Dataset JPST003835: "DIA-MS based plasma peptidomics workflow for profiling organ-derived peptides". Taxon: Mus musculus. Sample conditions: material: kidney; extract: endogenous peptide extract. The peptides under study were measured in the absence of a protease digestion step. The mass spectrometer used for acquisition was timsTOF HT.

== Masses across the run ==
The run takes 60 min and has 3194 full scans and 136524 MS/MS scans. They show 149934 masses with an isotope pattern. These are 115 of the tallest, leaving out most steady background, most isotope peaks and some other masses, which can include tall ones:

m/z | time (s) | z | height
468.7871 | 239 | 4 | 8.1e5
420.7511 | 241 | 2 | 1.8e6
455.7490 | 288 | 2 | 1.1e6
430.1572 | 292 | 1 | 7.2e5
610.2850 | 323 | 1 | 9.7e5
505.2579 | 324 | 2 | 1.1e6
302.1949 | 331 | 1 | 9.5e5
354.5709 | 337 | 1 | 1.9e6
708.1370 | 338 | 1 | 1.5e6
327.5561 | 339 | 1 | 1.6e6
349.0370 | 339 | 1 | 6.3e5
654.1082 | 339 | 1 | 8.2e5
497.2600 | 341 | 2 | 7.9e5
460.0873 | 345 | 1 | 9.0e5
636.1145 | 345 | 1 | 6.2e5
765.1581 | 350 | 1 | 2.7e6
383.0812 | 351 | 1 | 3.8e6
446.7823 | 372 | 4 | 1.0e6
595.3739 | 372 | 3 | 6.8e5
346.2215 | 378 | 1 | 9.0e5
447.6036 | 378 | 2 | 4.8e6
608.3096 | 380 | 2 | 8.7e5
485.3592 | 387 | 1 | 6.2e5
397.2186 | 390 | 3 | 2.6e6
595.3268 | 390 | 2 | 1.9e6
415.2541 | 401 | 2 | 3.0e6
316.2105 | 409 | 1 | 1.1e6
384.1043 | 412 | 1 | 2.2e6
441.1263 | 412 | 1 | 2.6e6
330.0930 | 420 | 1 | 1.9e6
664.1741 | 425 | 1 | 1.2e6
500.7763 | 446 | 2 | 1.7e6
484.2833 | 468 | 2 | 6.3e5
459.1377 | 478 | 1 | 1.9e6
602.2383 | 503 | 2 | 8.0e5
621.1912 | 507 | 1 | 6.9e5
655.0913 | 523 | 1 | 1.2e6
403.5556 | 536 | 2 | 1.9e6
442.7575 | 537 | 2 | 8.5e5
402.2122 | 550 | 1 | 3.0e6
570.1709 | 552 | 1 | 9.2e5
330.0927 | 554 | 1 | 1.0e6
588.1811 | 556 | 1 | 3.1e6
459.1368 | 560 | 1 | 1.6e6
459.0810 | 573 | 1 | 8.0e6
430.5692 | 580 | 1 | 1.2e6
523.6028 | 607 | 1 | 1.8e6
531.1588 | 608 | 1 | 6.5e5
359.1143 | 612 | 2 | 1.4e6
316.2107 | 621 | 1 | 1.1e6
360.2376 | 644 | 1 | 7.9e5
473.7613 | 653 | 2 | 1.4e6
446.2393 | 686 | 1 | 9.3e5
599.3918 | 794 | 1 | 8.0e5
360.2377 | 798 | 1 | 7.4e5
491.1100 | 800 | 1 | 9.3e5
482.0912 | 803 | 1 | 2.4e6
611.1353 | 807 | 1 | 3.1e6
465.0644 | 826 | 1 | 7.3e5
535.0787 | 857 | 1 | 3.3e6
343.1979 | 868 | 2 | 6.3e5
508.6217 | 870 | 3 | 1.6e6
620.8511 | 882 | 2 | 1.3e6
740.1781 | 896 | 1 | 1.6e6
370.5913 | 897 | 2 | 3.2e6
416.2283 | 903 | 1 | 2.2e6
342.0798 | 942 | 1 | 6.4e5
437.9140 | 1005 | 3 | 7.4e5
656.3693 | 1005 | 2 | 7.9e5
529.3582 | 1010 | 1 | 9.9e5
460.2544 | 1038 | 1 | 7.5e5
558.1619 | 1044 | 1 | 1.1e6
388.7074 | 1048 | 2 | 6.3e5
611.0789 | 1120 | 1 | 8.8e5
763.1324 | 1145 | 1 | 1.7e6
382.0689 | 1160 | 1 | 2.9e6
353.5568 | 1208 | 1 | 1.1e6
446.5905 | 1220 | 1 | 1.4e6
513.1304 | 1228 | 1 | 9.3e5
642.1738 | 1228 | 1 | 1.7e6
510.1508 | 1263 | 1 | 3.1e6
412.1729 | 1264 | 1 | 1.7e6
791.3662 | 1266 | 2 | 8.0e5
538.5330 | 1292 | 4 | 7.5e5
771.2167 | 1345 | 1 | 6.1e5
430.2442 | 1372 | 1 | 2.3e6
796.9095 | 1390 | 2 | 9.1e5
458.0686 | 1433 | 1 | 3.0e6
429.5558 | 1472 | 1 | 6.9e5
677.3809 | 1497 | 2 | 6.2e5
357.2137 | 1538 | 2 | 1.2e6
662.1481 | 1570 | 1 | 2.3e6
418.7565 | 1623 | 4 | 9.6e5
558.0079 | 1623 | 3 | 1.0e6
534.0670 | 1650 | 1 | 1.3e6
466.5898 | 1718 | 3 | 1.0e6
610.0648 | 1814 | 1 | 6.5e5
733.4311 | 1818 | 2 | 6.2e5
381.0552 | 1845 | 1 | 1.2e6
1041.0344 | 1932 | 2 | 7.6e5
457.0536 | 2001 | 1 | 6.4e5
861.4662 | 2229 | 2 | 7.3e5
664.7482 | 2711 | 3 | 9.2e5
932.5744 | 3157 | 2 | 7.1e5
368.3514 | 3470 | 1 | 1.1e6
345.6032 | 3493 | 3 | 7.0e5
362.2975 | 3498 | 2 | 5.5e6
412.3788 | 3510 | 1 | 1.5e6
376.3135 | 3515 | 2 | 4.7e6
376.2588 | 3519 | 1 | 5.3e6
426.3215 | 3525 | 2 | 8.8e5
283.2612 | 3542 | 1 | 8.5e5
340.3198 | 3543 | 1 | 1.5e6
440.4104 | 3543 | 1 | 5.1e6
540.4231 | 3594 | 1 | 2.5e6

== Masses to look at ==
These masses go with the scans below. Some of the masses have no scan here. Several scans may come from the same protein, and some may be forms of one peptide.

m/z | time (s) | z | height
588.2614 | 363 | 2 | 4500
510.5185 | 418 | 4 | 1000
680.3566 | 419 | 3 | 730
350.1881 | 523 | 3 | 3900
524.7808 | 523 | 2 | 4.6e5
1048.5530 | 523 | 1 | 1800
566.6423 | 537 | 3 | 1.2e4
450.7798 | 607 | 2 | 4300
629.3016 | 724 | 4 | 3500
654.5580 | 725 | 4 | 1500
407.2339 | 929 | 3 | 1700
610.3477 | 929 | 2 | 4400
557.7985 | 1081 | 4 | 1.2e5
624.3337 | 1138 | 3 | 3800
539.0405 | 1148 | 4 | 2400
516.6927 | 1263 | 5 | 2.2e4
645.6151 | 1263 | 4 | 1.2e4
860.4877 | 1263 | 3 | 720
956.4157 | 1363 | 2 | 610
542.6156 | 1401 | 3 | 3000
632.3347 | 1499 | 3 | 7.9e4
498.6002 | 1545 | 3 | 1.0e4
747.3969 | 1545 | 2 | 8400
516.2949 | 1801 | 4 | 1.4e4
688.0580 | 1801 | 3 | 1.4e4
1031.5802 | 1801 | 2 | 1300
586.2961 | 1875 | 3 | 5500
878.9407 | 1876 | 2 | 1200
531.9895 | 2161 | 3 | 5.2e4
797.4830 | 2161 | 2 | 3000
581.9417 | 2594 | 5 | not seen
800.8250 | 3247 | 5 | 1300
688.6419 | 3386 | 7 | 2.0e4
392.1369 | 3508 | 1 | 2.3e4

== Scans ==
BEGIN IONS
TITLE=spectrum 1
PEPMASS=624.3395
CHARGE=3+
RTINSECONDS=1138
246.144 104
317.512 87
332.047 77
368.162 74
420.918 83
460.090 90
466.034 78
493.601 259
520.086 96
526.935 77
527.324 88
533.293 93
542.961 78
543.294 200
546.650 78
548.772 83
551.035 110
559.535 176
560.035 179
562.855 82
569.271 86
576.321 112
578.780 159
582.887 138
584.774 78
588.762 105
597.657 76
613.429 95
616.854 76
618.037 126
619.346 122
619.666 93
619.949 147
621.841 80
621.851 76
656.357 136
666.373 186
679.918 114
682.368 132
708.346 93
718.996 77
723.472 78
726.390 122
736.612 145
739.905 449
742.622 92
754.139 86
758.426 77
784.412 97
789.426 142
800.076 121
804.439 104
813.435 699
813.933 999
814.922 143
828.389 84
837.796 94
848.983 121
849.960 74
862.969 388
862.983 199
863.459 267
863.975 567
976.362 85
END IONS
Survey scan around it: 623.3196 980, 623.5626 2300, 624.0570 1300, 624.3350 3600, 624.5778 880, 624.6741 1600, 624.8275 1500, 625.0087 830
Assigned peaks:
246.144 y2
666.373 b12++
739.905 b13++
813.435 b14++
862.969 b15++
814.922 y14-NH3++
621.841 b11-H2O++
804.439 b14-H2O++
813.933 b14++ isotope
ID: PKKPRGKMSSYAFFVQ
Conf.: fairly confident
Close rivals: nothing close

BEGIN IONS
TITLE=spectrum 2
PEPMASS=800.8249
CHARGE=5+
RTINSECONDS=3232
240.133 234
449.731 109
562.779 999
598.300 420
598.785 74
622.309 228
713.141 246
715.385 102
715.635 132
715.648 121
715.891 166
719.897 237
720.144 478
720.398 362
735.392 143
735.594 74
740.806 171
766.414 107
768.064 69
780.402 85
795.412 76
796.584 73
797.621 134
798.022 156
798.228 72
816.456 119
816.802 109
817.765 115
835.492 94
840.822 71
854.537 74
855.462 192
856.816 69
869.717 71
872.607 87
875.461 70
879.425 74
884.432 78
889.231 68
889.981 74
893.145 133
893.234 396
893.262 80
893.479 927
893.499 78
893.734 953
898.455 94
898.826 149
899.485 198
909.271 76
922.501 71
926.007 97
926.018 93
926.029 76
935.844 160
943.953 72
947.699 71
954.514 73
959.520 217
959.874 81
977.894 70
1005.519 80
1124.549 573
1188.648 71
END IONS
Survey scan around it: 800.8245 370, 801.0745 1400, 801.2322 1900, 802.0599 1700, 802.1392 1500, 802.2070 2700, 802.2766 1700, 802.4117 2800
Assigned peaks: none made
ID: unassigned

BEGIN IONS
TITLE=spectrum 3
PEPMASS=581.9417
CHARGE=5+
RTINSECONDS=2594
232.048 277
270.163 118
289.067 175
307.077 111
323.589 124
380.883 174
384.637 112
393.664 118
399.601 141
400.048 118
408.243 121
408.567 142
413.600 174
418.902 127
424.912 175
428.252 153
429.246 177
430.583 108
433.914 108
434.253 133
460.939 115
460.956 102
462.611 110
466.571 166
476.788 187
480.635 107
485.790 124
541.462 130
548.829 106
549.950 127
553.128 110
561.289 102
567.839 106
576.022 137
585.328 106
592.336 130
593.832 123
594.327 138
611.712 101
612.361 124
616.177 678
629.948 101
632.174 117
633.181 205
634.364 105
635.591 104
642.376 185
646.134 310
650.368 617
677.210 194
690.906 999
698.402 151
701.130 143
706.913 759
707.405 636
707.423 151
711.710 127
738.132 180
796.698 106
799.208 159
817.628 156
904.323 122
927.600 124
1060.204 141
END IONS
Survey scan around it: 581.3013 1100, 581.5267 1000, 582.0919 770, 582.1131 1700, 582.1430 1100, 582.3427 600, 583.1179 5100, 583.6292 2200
Assigned peaks:
642.376 y10++
690.906 y11++
460.939 y11+++
592.336 b5
429.246 b7++
485.790 b8++
593.832 b10++
650.368 b11++
433.914 b11+++
706.913 b12++
476.788 b8-H2O++
698.402 b12-NH3++
ID: GIRQHHKISELLLPEDLKRFLLHL
Conf.: fairly confident
Close rivals: nothing close

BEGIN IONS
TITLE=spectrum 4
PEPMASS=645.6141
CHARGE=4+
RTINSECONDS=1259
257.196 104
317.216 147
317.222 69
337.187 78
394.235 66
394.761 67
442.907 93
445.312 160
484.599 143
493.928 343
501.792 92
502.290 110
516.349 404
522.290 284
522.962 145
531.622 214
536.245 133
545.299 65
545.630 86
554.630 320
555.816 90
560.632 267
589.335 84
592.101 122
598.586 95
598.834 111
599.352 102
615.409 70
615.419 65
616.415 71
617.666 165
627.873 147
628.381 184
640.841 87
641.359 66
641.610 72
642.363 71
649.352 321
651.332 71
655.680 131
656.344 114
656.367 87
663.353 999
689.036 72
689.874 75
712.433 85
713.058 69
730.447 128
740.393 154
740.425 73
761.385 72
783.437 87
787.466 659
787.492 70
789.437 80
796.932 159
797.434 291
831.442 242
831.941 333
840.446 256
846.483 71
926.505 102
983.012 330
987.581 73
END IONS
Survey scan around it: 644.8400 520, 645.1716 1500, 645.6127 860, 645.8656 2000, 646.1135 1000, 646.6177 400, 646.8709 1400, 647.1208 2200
Assigned peaks:
317.216 y3
445.312 y4
516.349 y5
615.419 y6
730.447 y7
787.466 y8
394.235 y8++
987.581 y10
627.873 y13++
789.437 y16++
536.245 b4
761.385 b6
501.792 b8++
663.353 b11++
740.393 b13++
493.928 b13+++
796.932 b14++
531.622 b14+++
840.446 b15++
560.632 b15+++
983.012 b18++
655.680 b18+++
712.433 y7-H2O
831.442 b15-H2O++
831.941 b15-NH3++
641.359 precursor-NH3++++
257.196 internal KK
502.290 b8++ isotope
641.610 precursor-NH3++++ isotope
797.434 b14++ isotope
ID: SEYRPKIKGEHPGLSIGDVAKKLG
Conf.: confident
Close rivals: nothing close

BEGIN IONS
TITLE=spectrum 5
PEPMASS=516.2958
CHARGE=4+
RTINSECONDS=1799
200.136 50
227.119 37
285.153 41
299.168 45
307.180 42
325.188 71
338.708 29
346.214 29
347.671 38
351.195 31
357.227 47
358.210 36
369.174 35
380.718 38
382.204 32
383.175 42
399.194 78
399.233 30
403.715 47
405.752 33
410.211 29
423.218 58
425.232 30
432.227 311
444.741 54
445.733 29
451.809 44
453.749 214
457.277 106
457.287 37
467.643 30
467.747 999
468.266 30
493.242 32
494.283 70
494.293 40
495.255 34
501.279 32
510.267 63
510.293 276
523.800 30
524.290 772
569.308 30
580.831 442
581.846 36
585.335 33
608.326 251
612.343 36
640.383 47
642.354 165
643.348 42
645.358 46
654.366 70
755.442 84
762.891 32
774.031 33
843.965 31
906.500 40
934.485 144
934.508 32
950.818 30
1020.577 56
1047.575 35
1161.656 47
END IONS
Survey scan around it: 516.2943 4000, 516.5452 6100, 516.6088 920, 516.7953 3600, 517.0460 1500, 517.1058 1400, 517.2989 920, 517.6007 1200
Assigned peaks:
358.210 y3
457.277 y4
585.335 y5
642.354 y6
755.442 y7
357.227 b3
494.283 b4
608.326 b5
403.715 b7++
432.227 b8++
934.485 b9
467.747 b9++
1047.575 b10
524.290 b10++
580.831 b11++
654.366 b12++
423.218 b8-H2O++
645.358 b12-H2O++
843.965 b16-H2O++
ID: SIRHNPTGAILFLGQVNKP
Conf.: confident
Close rivals: nothing close

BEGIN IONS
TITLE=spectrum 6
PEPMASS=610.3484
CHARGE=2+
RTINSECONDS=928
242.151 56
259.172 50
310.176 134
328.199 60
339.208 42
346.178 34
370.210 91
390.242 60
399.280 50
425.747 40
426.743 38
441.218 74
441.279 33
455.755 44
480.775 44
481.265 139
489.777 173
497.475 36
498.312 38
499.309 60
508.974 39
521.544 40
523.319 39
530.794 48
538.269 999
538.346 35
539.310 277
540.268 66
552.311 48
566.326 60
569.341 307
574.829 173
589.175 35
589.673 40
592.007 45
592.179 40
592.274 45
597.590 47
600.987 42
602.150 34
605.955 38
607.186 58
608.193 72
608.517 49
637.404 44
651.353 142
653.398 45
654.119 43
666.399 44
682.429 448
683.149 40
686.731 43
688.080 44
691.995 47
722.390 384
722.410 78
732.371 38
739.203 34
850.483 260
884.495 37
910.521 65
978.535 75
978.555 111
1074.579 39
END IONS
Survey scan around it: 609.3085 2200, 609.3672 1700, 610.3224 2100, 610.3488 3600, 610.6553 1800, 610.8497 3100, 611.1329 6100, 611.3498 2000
Assigned peaks:
310.176 y2
441.218 y3
538.269 y4
651.353 y5
722.390 y6
850.483 y7
425.747 y7++
978.535 y8
489.777 y8++
539.310 y9++
574.829 y10++
242.151 b3
370.210 b4
498.312 b5
569.341 b6
682.429 b7
390.242 b8++
910.521 b9
481.265 y8-NH3++
530.794 y9-NH3++
552.311 b6-NH3
328.199 internal QKA
ID: AAVQKAIPMYK
Conf.: confident
Close rivals: nothing close

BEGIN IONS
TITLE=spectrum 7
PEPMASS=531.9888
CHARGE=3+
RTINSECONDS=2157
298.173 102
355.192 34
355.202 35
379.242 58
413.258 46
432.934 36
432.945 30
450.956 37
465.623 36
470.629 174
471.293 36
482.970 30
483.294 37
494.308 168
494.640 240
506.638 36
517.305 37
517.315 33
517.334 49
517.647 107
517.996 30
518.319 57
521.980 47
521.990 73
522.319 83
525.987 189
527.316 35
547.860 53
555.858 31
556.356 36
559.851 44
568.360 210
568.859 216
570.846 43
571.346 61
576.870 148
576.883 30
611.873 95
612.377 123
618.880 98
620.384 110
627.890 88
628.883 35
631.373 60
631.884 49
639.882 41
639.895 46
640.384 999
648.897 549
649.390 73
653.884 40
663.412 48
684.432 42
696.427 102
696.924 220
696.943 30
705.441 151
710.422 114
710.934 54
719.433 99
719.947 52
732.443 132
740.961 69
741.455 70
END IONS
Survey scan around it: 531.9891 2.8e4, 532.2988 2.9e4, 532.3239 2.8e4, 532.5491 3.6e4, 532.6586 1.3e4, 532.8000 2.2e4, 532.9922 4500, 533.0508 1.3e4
Assigned peaks:
576.870 y10++
620.384 y11++
648.897 y12++
432.934 y12+++
705.441 y13++
470.629 y13+++
740.961 y14++
494.308 y14+++
298.173 b3
355.202 b4
653.884 b13++
710.422 b14++
568.360 y10-NH3++
611.873 y11-NH3++
639.895 y12-H2O++
640.384 y12-NH3++
696.427 y13-H2O++
696.924 y13-NH3++
732.443 y14-NH3++
525.987 precursor-H2O+++
494.640 y14+++ isotope
568.859 y10-NH3++ isotope
612.377 y11-NH3++ isotope
ID: (+42.01)-AALGSPARTLRGLLR
Conf.: confident
Close rivals: nothing close

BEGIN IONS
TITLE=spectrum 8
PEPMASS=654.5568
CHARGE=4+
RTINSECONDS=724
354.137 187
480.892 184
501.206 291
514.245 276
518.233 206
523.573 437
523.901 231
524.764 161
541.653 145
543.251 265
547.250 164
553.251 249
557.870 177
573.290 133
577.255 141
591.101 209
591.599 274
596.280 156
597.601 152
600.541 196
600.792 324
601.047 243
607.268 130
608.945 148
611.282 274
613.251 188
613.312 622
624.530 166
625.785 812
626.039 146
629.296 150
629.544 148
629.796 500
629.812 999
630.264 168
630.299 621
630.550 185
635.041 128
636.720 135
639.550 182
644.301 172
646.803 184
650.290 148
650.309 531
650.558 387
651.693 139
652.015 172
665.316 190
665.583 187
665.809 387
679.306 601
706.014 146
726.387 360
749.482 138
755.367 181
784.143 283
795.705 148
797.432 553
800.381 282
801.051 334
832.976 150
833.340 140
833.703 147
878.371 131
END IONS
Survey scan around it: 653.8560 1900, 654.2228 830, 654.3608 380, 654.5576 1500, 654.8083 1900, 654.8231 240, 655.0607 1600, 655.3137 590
Assigned peaks:
613.312 y5
726.387 y6
797.432 y7
629.812 y11++
800.381 y20+++
600.541 y20++++
629.296 y21++++
354.137 b3
501.206 b4
518.233 b8++
679.306 b11++
523.573 b13+++
596.280 y5-NH3
650.309 precursor-NH3++++
600.792 y20++++ isotope
601.047 y20++++ 2nd isotope
629.544 y21++++ isotope
650.558 precursor-NH3++++ isotope
ID: TDHFQYSRQGHPNSYALSRHDV
Conf.: fairly confident
Close rivals: nothing close

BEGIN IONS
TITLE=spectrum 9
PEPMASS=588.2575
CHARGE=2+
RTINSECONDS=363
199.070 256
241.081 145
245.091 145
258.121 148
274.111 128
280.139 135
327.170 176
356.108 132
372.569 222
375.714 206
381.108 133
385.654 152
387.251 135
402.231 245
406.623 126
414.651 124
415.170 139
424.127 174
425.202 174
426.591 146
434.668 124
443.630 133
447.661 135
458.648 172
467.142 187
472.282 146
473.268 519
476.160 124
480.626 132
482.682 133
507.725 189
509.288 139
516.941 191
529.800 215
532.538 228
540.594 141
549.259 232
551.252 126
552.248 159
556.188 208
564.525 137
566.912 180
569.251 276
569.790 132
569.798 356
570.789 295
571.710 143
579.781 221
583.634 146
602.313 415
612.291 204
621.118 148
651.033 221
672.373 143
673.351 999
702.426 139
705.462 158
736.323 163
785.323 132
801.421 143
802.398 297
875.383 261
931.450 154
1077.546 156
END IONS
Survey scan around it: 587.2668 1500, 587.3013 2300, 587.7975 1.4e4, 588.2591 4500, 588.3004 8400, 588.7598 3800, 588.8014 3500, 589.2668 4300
Assigned peaks:
402.231 y4
473.268 y5
602.313 y6
673.351 y7
802.398 y8
931.450 y9
356.108 b3-H2O
556.188 b5-H2O
ID: EDEEAEAPTGK
Conf.: confident
Close rivals: nothing close

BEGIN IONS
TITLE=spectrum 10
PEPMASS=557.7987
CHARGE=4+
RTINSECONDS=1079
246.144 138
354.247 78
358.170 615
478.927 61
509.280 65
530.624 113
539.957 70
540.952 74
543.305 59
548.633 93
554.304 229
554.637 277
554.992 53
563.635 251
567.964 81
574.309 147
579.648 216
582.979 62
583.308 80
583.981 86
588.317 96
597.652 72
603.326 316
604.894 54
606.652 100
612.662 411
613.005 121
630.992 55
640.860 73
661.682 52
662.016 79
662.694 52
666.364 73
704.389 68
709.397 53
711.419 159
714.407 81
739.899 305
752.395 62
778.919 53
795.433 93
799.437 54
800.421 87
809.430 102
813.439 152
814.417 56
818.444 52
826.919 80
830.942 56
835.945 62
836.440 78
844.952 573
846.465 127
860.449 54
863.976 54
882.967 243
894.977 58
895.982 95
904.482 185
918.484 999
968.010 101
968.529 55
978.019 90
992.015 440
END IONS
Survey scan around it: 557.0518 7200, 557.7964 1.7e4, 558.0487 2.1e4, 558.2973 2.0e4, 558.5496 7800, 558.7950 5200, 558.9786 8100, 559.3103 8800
Compared with scan 1, the neutral mass is about 357.17 Da heavier. Recurring here: that scan's y2. Shifted by that mass, divided by the ion's charge: that scan's b12++ to 844.952 (b16++ here), b13++ to 918.484 (b17++ here), b14++ to 992.015 (b18++ here).
Assigned peaks:
246.144 y2
662.694 y17+++
358.170 b4
583.308 b6
711.419 b7
640.860 b12++
809.430 b15++
539.957 b15+++
844.952 b16++
563.635 b16+++
918.484 b17++
612.662 b17+++
992.015 b18++
661.682 b18+++
814.417 y14-H2O++
800.421 b15-H2O++
835.945 b16-H2O++
836.440 b16-NH3++
662.016 b18+++ isotope
ID: GKGDPKKPRGKMSSYAFFVQ
Conf.: fairly confident
Close rivals: nothing close

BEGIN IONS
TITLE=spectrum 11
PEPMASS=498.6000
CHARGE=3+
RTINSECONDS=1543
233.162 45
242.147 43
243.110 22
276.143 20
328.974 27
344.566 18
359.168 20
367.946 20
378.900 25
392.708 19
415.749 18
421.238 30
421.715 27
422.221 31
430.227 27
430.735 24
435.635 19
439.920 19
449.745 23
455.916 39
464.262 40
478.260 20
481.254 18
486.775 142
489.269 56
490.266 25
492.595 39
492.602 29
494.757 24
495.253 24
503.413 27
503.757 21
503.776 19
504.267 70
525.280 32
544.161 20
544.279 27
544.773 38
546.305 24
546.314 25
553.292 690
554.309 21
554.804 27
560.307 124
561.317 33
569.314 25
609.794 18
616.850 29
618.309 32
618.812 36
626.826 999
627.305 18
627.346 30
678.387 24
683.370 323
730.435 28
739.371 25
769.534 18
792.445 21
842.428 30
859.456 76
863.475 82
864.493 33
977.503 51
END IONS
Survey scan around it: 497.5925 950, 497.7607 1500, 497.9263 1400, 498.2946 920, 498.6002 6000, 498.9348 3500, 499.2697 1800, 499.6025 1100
Assigned peaks:
678.387 y5
792.445 y6
863.475 y7
977.503 y8
489.269 y8++
553.292 y10++
626.826 y11++
683.370 y12++
455.916 y12+++
242.147 b3
544.279 y10-H2O++
544.773 y10-NH3++
618.309 y11-NH3++
492.595 precursor-H2O+++
243.110 internal GAN
546.314 internal NRKF
618.812 y11-NH3++ isotope
ID: GALFGANANRKFLD
Conf.: confident
Close rivals: nothing close

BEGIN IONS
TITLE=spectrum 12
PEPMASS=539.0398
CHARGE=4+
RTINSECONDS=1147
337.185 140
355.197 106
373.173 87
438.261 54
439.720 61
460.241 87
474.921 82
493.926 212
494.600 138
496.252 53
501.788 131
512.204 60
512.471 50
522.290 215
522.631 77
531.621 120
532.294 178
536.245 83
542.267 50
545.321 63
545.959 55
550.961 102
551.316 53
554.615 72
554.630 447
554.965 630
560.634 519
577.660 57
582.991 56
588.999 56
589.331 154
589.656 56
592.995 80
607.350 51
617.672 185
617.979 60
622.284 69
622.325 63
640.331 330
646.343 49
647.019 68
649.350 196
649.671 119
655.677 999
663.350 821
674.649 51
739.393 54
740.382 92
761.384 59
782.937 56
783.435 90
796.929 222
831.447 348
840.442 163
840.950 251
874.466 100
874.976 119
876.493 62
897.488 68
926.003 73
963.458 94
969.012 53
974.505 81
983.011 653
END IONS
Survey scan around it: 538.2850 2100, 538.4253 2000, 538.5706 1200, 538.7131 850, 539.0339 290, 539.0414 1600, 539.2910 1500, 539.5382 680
Relative to scan 4, this peptide measures about 426.30 Da lighter. Shared peaks include that scan's b13++, b13+++, b14++, b14+++, b15++, b15+++, b18++ and b18+++.
Assigned peaks:
640.331 y13++
536.245 b4
761.384 b6
874.466 b7
501.788 b8++
663.350 b11++
474.921 b12+++
740.382 b13++
493.926 b13+++
796.929 b14++
531.621 b14+++
840.442 b15++
560.634 b15+++
983.011 b18++
655.677 b18+++
831.447 b15-H2O++
974.505 b18-NH3++
355.197 internal PGLS
373.173 internal SIGD
545.321 internal YRPK
840.950 b15++ isotope
ID: SEYRPKIKGEHPGLSIGDVA
Conf.: confident
Close rivals: nothing close

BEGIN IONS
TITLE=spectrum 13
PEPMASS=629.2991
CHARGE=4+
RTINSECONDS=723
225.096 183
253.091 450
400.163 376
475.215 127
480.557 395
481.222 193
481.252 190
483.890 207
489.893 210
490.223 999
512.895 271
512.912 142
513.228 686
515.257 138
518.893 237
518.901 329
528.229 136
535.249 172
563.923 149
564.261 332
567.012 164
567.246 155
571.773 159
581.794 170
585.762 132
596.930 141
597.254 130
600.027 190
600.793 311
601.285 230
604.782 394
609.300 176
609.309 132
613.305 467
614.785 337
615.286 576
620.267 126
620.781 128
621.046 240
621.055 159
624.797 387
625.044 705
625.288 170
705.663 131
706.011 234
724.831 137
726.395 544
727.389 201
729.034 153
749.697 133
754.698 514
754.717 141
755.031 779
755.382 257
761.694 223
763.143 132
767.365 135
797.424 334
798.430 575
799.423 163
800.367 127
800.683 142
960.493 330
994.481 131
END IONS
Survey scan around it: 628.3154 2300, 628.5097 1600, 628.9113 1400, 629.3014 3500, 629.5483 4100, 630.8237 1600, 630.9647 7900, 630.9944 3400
Relative to scan 8, the neutral mass is about 101.03 Da lighter. The peaks in common include that scan's y5, y6 and y7. Shifted by that mass, divided by the ion's charge: that scan's b13+++ to 489.893 (b12+++ here).
Assigned peaks:
613.305 y5
726.395 y6
797.424 y7
960.493 y8
705.663 y18+++
754.698 y19+++
253.091 b2
400.163 b3
528.229 b4
489.893 b12+++
518.901 b13+++
596.930 b15+++
515.257 y9-H2O++
620.267 b10-NH3++
225.096 a2
624.797 precursor-H2O++++
625.044 precursor-NH3++++
755.031 y19+++ isotope
ID: DHFQYSRQGHPNSYALSRHDV
Conf.: fairly confident
Close rivals: nothing close

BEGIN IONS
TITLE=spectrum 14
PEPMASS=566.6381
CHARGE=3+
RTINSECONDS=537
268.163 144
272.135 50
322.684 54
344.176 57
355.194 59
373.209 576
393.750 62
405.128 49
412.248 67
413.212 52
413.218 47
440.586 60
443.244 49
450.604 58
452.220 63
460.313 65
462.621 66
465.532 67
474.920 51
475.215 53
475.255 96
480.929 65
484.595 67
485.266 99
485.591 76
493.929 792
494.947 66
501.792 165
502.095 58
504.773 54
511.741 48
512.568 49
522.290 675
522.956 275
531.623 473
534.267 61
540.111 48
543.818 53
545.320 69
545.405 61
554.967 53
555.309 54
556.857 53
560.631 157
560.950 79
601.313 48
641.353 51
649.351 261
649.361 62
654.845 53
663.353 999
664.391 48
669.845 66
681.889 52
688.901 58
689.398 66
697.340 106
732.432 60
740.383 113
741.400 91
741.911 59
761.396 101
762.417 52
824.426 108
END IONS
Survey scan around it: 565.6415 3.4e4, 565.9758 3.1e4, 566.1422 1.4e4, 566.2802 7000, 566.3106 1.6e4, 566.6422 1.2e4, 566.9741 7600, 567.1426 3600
Against scan 12, this peptide measures about 455.24 Da lighter. Shared peaks include scan 12's b6, b8++, b11++ and b13++.
Assigned peaks:
373.209 y4
824.426 y8
761.396 b6
501.792 b8++
663.353 b11++
740.383 b13++
355.194 y4-H2O
654.845 b11-NH3++
560.631 precursor-H2O+++
545.320 internal YRPK
ID: SEYRPKIKGEHPGLS
Conf.: fairly confident
Close rivals: nothing close

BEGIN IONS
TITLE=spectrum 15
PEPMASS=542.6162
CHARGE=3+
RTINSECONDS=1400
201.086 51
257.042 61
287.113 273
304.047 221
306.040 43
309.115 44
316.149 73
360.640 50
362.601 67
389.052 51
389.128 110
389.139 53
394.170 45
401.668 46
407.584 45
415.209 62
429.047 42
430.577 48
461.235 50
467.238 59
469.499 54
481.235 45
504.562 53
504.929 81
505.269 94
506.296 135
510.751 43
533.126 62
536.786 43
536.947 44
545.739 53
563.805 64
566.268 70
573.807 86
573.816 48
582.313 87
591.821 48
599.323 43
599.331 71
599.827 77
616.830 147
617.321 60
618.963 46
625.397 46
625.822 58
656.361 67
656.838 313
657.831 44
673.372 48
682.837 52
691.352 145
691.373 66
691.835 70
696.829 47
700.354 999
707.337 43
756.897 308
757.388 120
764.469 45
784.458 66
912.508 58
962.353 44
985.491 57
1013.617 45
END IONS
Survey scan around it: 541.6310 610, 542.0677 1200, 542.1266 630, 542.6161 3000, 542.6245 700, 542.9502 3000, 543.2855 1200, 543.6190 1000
Assigned peaks:
287.113 y2
415.209 y3
656.361 y5
784.458 y6
912.508 y7
506.296 y8++
563.805 y9++
599.323 y10++
656.838 y11++
700.354 y12++
467.238 y12+++
756.897 y13++
504.929 y13+++
691.352 y12-H2O++
691.835 y12-NH3++
536.947 precursor-NH3+++
316.149 internal LSD
389.128 internal SDAD
ID: (+42.01)-ALSDADVQKQIKHM
Conf.: confident
Close rivals: nothing close

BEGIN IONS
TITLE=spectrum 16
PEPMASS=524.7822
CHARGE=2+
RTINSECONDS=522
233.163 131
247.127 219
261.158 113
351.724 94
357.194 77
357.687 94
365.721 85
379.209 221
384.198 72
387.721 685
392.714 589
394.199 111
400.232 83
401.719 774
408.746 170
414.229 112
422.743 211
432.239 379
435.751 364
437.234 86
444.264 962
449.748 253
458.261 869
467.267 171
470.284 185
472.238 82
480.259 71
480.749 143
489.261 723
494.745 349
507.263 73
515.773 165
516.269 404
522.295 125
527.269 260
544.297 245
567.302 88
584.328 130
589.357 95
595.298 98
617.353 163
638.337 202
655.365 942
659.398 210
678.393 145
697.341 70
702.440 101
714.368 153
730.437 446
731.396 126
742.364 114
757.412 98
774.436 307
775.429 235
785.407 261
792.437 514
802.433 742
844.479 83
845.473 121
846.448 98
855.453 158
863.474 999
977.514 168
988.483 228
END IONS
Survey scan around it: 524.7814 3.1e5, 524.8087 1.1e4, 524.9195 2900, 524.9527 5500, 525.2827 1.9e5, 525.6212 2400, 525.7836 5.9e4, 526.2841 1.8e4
Against scan 11, the neutral mass is about 445.23 Da lighter. Shared peaks include scan 11's y5, y6, y7, y8 and y8++.
Assigned peaks:
247.127 y2
394.199 y3
522.295 y4
678.393 y5
792.437 y6
863.474 y7
432.239 y7++
977.514 y8
489.261 y8++
527.269 b5
655.365 b6
802.433 b7
401.719 b7++
458.261 b8++
387.721 y6-H2O++
846.448 y7-NH3
480.259 y8-H2O++
480.749 y8-NH3++
638.337 b6-NH3
785.407 b7-NH3
392.714 b7-H2O++
449.748 b8-NH3++
774.436 a7
515.773 precursor-H2O++
516.269 precursor-NH3++
233.163 internal FL-CO
261.158 internal FL
470.284 internal ANRK
ID: ANANRKFLD
Conf.: confident
Close rivals: nothing close

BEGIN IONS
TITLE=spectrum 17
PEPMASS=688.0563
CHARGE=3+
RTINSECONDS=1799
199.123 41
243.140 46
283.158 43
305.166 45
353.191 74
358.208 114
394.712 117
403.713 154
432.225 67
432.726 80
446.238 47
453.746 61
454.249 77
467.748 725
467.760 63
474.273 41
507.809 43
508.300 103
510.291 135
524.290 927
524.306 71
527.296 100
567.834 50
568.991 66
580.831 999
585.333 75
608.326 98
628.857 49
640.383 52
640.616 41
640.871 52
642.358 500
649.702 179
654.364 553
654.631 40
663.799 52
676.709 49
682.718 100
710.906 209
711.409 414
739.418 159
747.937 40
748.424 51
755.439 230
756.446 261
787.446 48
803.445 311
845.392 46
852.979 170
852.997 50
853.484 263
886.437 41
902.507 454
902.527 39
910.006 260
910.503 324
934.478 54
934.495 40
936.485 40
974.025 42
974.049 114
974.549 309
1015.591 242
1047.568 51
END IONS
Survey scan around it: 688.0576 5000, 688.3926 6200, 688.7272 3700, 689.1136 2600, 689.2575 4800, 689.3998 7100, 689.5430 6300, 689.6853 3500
The same neutral mass as scan 5, in a different charge state and at about the same time. The peaks in common include scan 5's b10, b10++, b11++, b12++, y3, y5, y6 and y7.
Assigned peaks:
358.208 y3
585.333 y5
642.358 y6
755.439 y7
902.507 y8
1015.591 y9
508.300 y9++
853.484 y16++
608.326 b5
353.191 b6++
403.713 b7++
432.225 b8++
934.478 b9
467.748 b9++
1047.568 b10
524.290 b10++
580.831 b11++
654.364 b12++
710.906 b13++
739.418 b14++
803.445 b15++
852.979 b16++
910.006 b17++
974.049 b18++
394.712 b7-H2O++
446.238 internal FLGQ
910.503 b17++ isotope
ID: SIRHNPTGAILFLGQVNKP
Conf.: confident
Close rivals: nothing close

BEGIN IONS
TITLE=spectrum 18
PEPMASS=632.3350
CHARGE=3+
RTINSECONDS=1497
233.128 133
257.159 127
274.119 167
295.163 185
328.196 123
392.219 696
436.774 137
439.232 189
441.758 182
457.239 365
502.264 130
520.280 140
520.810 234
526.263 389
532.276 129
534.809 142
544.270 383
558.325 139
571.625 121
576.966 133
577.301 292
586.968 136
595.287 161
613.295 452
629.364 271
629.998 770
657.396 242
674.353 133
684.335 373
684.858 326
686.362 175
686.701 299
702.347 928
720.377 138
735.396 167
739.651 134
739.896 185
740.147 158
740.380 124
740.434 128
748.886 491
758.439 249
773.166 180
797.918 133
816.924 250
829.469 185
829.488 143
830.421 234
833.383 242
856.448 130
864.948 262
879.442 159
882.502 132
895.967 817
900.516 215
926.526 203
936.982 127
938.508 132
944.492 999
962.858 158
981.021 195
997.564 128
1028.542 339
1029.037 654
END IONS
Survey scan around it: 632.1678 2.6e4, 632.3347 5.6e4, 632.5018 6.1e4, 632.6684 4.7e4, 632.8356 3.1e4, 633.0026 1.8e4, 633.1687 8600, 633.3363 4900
Assigned peaks: none made
ID: no confident match

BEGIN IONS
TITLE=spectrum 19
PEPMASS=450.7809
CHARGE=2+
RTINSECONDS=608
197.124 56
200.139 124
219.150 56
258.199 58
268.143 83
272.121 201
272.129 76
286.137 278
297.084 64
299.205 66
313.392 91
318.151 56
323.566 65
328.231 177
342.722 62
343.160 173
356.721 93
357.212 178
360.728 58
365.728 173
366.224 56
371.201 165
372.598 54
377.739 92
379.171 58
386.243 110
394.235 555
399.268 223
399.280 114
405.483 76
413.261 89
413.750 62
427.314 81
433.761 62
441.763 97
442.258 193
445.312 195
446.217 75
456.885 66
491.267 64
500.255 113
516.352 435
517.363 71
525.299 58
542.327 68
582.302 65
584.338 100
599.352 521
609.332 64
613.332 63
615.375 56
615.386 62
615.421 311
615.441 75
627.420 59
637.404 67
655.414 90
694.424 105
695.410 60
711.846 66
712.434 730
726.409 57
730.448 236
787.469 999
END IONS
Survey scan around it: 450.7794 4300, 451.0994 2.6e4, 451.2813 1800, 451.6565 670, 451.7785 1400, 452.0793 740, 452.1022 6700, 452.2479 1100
Against scan 4, the neutral mass is about 1678.88 Da lighter. The peaks in common include scan 4's y4, y5, y6, y7, y8 and y8++.
Assigned peaks:
445.312 y4
516.352 y5
615.421 y6
730.448 y7
365.728 y7++
787.469 y8
394.235 y8++
286.137 b3
584.338 b6
712.434 b7
356.721 b7++
413.261 b8++
299.205 y3-H2O
357.212 y7-NH3++
694.424 b7-H2O
695.410 b7-NH3
442.258 precursor-NH3++
200.139 internal AK
272.121 internal GDV
328.231 internal AKK
343.160 internal GDVA
ID: IGDVAKKLG
Conf.: confident
Close rivals: nothing close

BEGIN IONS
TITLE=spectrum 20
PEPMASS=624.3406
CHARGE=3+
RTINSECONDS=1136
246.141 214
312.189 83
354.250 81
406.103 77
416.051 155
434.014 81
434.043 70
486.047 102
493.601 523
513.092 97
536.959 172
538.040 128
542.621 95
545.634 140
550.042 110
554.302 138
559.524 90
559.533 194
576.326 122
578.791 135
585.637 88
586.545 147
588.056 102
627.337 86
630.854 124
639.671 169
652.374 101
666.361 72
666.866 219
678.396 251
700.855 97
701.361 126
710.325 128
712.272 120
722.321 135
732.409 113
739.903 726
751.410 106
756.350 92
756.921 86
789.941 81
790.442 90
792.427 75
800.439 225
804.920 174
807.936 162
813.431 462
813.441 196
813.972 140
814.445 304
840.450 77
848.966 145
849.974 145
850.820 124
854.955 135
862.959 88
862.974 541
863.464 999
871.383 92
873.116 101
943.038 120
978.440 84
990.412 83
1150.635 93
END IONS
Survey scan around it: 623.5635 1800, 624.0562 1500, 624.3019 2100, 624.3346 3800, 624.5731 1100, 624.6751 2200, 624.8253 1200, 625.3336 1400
The same precursor as scan 1 and at about the same time. Recurring here: scan 1's b12++, b13++, b14++, b15++ and y2.
Assigned peaks:
246.141 y2
354.250 b3
630.854 b11++
666.361 b12++
739.903 b13++
813.431 b14++
862.974 b15++
804.920 b14-NH3++
ID: PKKPRGKMSSYAFFVQ
Conf.: fairly confident
Close rivals: nothing close

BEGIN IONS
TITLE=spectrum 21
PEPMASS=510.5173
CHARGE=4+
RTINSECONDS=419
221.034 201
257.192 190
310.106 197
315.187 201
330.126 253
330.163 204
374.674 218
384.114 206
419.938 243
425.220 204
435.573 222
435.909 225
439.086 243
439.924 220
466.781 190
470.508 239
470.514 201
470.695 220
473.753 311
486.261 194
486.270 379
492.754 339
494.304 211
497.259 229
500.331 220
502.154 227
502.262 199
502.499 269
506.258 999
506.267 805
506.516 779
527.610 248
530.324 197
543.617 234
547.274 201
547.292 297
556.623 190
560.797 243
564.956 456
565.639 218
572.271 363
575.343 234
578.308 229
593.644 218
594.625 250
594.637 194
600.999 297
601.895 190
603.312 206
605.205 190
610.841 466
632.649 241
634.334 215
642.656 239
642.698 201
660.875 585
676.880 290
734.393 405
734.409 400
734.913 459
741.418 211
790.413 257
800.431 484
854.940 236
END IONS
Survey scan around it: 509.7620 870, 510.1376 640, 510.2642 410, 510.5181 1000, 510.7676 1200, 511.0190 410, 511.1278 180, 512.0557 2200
Assigned peaks:
330.163 y3
486.270 y4
800.431 y7
660.875 y11++
734.409 y12++
572.271 b5
790.413 y13-NH3++
854.940 y14-NH3++
425.220 b4-H2O
506.267 precursor-NH3++++
506.516 precursor-NH3++++ isotope
734.913 y12++ isotope
ID: KNAEEFTKKYGEKRPVD
Conf.: fairly confident
Close rivals: nothing close

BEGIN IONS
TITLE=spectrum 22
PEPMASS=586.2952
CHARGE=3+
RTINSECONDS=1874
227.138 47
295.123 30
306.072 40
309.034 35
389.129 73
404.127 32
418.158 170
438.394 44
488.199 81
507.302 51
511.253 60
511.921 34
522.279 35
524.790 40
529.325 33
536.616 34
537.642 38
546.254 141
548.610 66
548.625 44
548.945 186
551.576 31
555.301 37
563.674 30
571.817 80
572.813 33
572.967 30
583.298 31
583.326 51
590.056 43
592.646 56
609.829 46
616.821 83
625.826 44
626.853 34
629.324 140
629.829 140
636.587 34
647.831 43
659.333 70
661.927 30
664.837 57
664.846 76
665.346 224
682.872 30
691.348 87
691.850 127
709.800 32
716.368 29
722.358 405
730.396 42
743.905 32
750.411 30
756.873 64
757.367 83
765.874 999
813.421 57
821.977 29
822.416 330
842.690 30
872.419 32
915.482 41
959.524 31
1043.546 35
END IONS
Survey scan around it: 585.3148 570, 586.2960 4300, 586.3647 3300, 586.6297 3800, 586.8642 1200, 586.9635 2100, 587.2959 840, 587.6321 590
Relative to scan 15, the neutral mass is about 131.04 Da heavier. Shifted by that mass, divided by the ion's charge: that scan's y2 to 418.158 (y3 here), y3 to 546.254 (y4 here), y6 to 915.482 (y7 here), y7 to 1043.546 (y8 here), y8++ to 571.817 (y9++ here).
Assigned peaks:
418.158 y3
546.254 y4
659.333 y5
915.482 y7
1043.546 y8
522.279 y8++
571.817 y9++
629.324 y10++
664.846 y11++
722.358 y12++
765.874 y13++
822.416 y14++
548.610 y14+++
227.138 b2
756.873 y13-H2O++
757.367 y13-NH3++
813.421 y14-H2O++
389.129 internal SDAD
507.302 internal QIKH
629.829 y10++ isotope
ID: (+42.01)-ALSDADVQKQIKHMM
Conf.: confident
Close rivals: nothing close

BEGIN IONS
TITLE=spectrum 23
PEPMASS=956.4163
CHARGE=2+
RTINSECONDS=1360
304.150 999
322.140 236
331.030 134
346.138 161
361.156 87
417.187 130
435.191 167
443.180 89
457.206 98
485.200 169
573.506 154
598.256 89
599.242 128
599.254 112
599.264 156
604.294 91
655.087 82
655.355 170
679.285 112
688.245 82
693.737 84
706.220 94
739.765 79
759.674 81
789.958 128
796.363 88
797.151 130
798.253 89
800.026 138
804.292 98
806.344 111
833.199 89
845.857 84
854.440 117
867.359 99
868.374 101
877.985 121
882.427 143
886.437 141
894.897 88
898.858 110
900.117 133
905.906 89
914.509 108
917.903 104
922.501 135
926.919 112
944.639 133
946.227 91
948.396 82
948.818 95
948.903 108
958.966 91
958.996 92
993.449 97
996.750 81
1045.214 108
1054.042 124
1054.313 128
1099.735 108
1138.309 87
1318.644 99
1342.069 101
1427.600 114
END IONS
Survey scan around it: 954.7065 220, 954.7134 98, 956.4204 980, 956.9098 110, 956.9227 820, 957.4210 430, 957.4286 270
Assigned peaks:
304.150 y3
435.191 y4
598.256 y5
322.140 b3
485.200 b4
599.242 b5
867.359 b8
417.187 y4-H2O
868.374 y15-H2O++
679.285 b6-NH3
599.254 b11-H2O++
894.897 b16-H2O++
457.206 a4
ID: SAYYNPGNPHNVYMPTS
Conf.: fairly confident
Close rivals: nothing close

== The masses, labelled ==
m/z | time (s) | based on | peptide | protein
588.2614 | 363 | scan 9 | EDEEAEAPTGK | Ptma
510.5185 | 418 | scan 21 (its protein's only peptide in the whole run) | KNAEEFTKKYGEKRPVD | Ube2l3 (rests on one peptide)
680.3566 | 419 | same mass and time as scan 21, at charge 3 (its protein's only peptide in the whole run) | KNAEEFTKKYGEKRPVD | Ube2l3 (rests on one peptide)
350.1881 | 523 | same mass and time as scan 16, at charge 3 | ANANRKFLD | Atp6v1e1
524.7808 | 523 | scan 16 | ANANRKFLD | Atp6v1e1
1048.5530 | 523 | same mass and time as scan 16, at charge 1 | ANANRKFLD | Atp6v1e1
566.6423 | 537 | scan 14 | SEYRPKIKGEHPGLS | Hmgb1
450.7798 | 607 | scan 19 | IGDVAKKLG | Hmgb1 (or a close relative)
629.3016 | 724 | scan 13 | DHFQYSRQGHPNSYALSRHDV | Slc35e1
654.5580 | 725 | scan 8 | TDHFQYSRQGHPNSYALSRHDV | Slc35e1
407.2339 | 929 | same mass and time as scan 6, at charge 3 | AAVQKAIPMYK | Atp6v1e1
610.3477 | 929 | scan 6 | AAVQKAIPMYK | Atp6v1e1
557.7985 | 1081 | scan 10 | GKGDPKKPRGKMSSYAFFVQ | Hmgb1
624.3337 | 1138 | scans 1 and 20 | PKKPRGKMSSYAFFVQ | Hmgb1
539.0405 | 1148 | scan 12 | SEYRPKIKGEHPGLSIGDVA | Hmgb1
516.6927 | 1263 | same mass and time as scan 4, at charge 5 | SEYRPKIKGEHPGLSIGDVAKKLG | Hmgb1
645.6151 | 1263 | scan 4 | SEYRPKIKGEHPGLSIGDVAKKLG | Hmgb1
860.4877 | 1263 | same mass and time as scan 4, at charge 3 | SEYRPKIKGEHPGLSIGDVAKKLG | Hmgb1
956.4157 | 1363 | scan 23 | SAYYNPGNPHNVYMPTS | Wbp2
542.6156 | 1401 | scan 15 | (+42.01)-ALSDADVQKQIKHM | Atp6v1e1
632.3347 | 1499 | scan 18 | unknown | -
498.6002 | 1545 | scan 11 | GALFGANANRKFLD | Atp6v1e1
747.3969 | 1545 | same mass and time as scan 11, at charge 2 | GALFGANANRKFLD | Atp6v1e1
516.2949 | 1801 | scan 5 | SIRHNPTGAILFLGQVNKP | Serpine2
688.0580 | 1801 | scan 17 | SIRHNPTGAILFLGQVNKP | Serpine2
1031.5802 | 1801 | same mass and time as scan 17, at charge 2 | SIRHNPTGAILFLGQVNKP | Serpine2
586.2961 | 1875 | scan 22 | (+42.01)-ALSDADVQKQIKHMM | Atp6v1e1
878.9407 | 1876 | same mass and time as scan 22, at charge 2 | (+42.01)-ALSDADVQKQIKHMM | Atp6v1e1
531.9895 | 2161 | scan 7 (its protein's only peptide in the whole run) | (+42.01)-AALGSPARTLRGLLR | Fmc1 (rests on one peptide)
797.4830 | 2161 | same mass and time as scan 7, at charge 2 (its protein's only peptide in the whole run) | (+42.01)-AALGSPARTLRGLLR | Fmc1 (rests on one peptide)
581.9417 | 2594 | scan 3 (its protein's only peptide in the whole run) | GIRQHHKISELLLPEDLKRFLLHL | Asb9 (rests on one peptide)
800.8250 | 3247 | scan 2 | unknown | -
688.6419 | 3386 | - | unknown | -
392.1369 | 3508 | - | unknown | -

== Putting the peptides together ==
- Scans 1, 4, 10, 12, 14, 19 and 20: 6 peptides of High mobility group protein B1 (Hmgb1, P63158). These scans cover residues 2-21 and 107-130 of its 215 residues. 1 of the peptides could also come from a close relative.
- Scans 6, 11, 15, 16 and 22: 5 peptides of V-type proton ATPase subunit E 1 (Atp6v1e1, P50518). These scans cover residues 2-16, 146-156 and 213-226 of its 226 residues.
- Scans 8 and 13: 2 peptides of Solute carrier family 35 member E1 (Slc35e1, Q8CD26). These scans cover residues 388-409 of its 409 residues.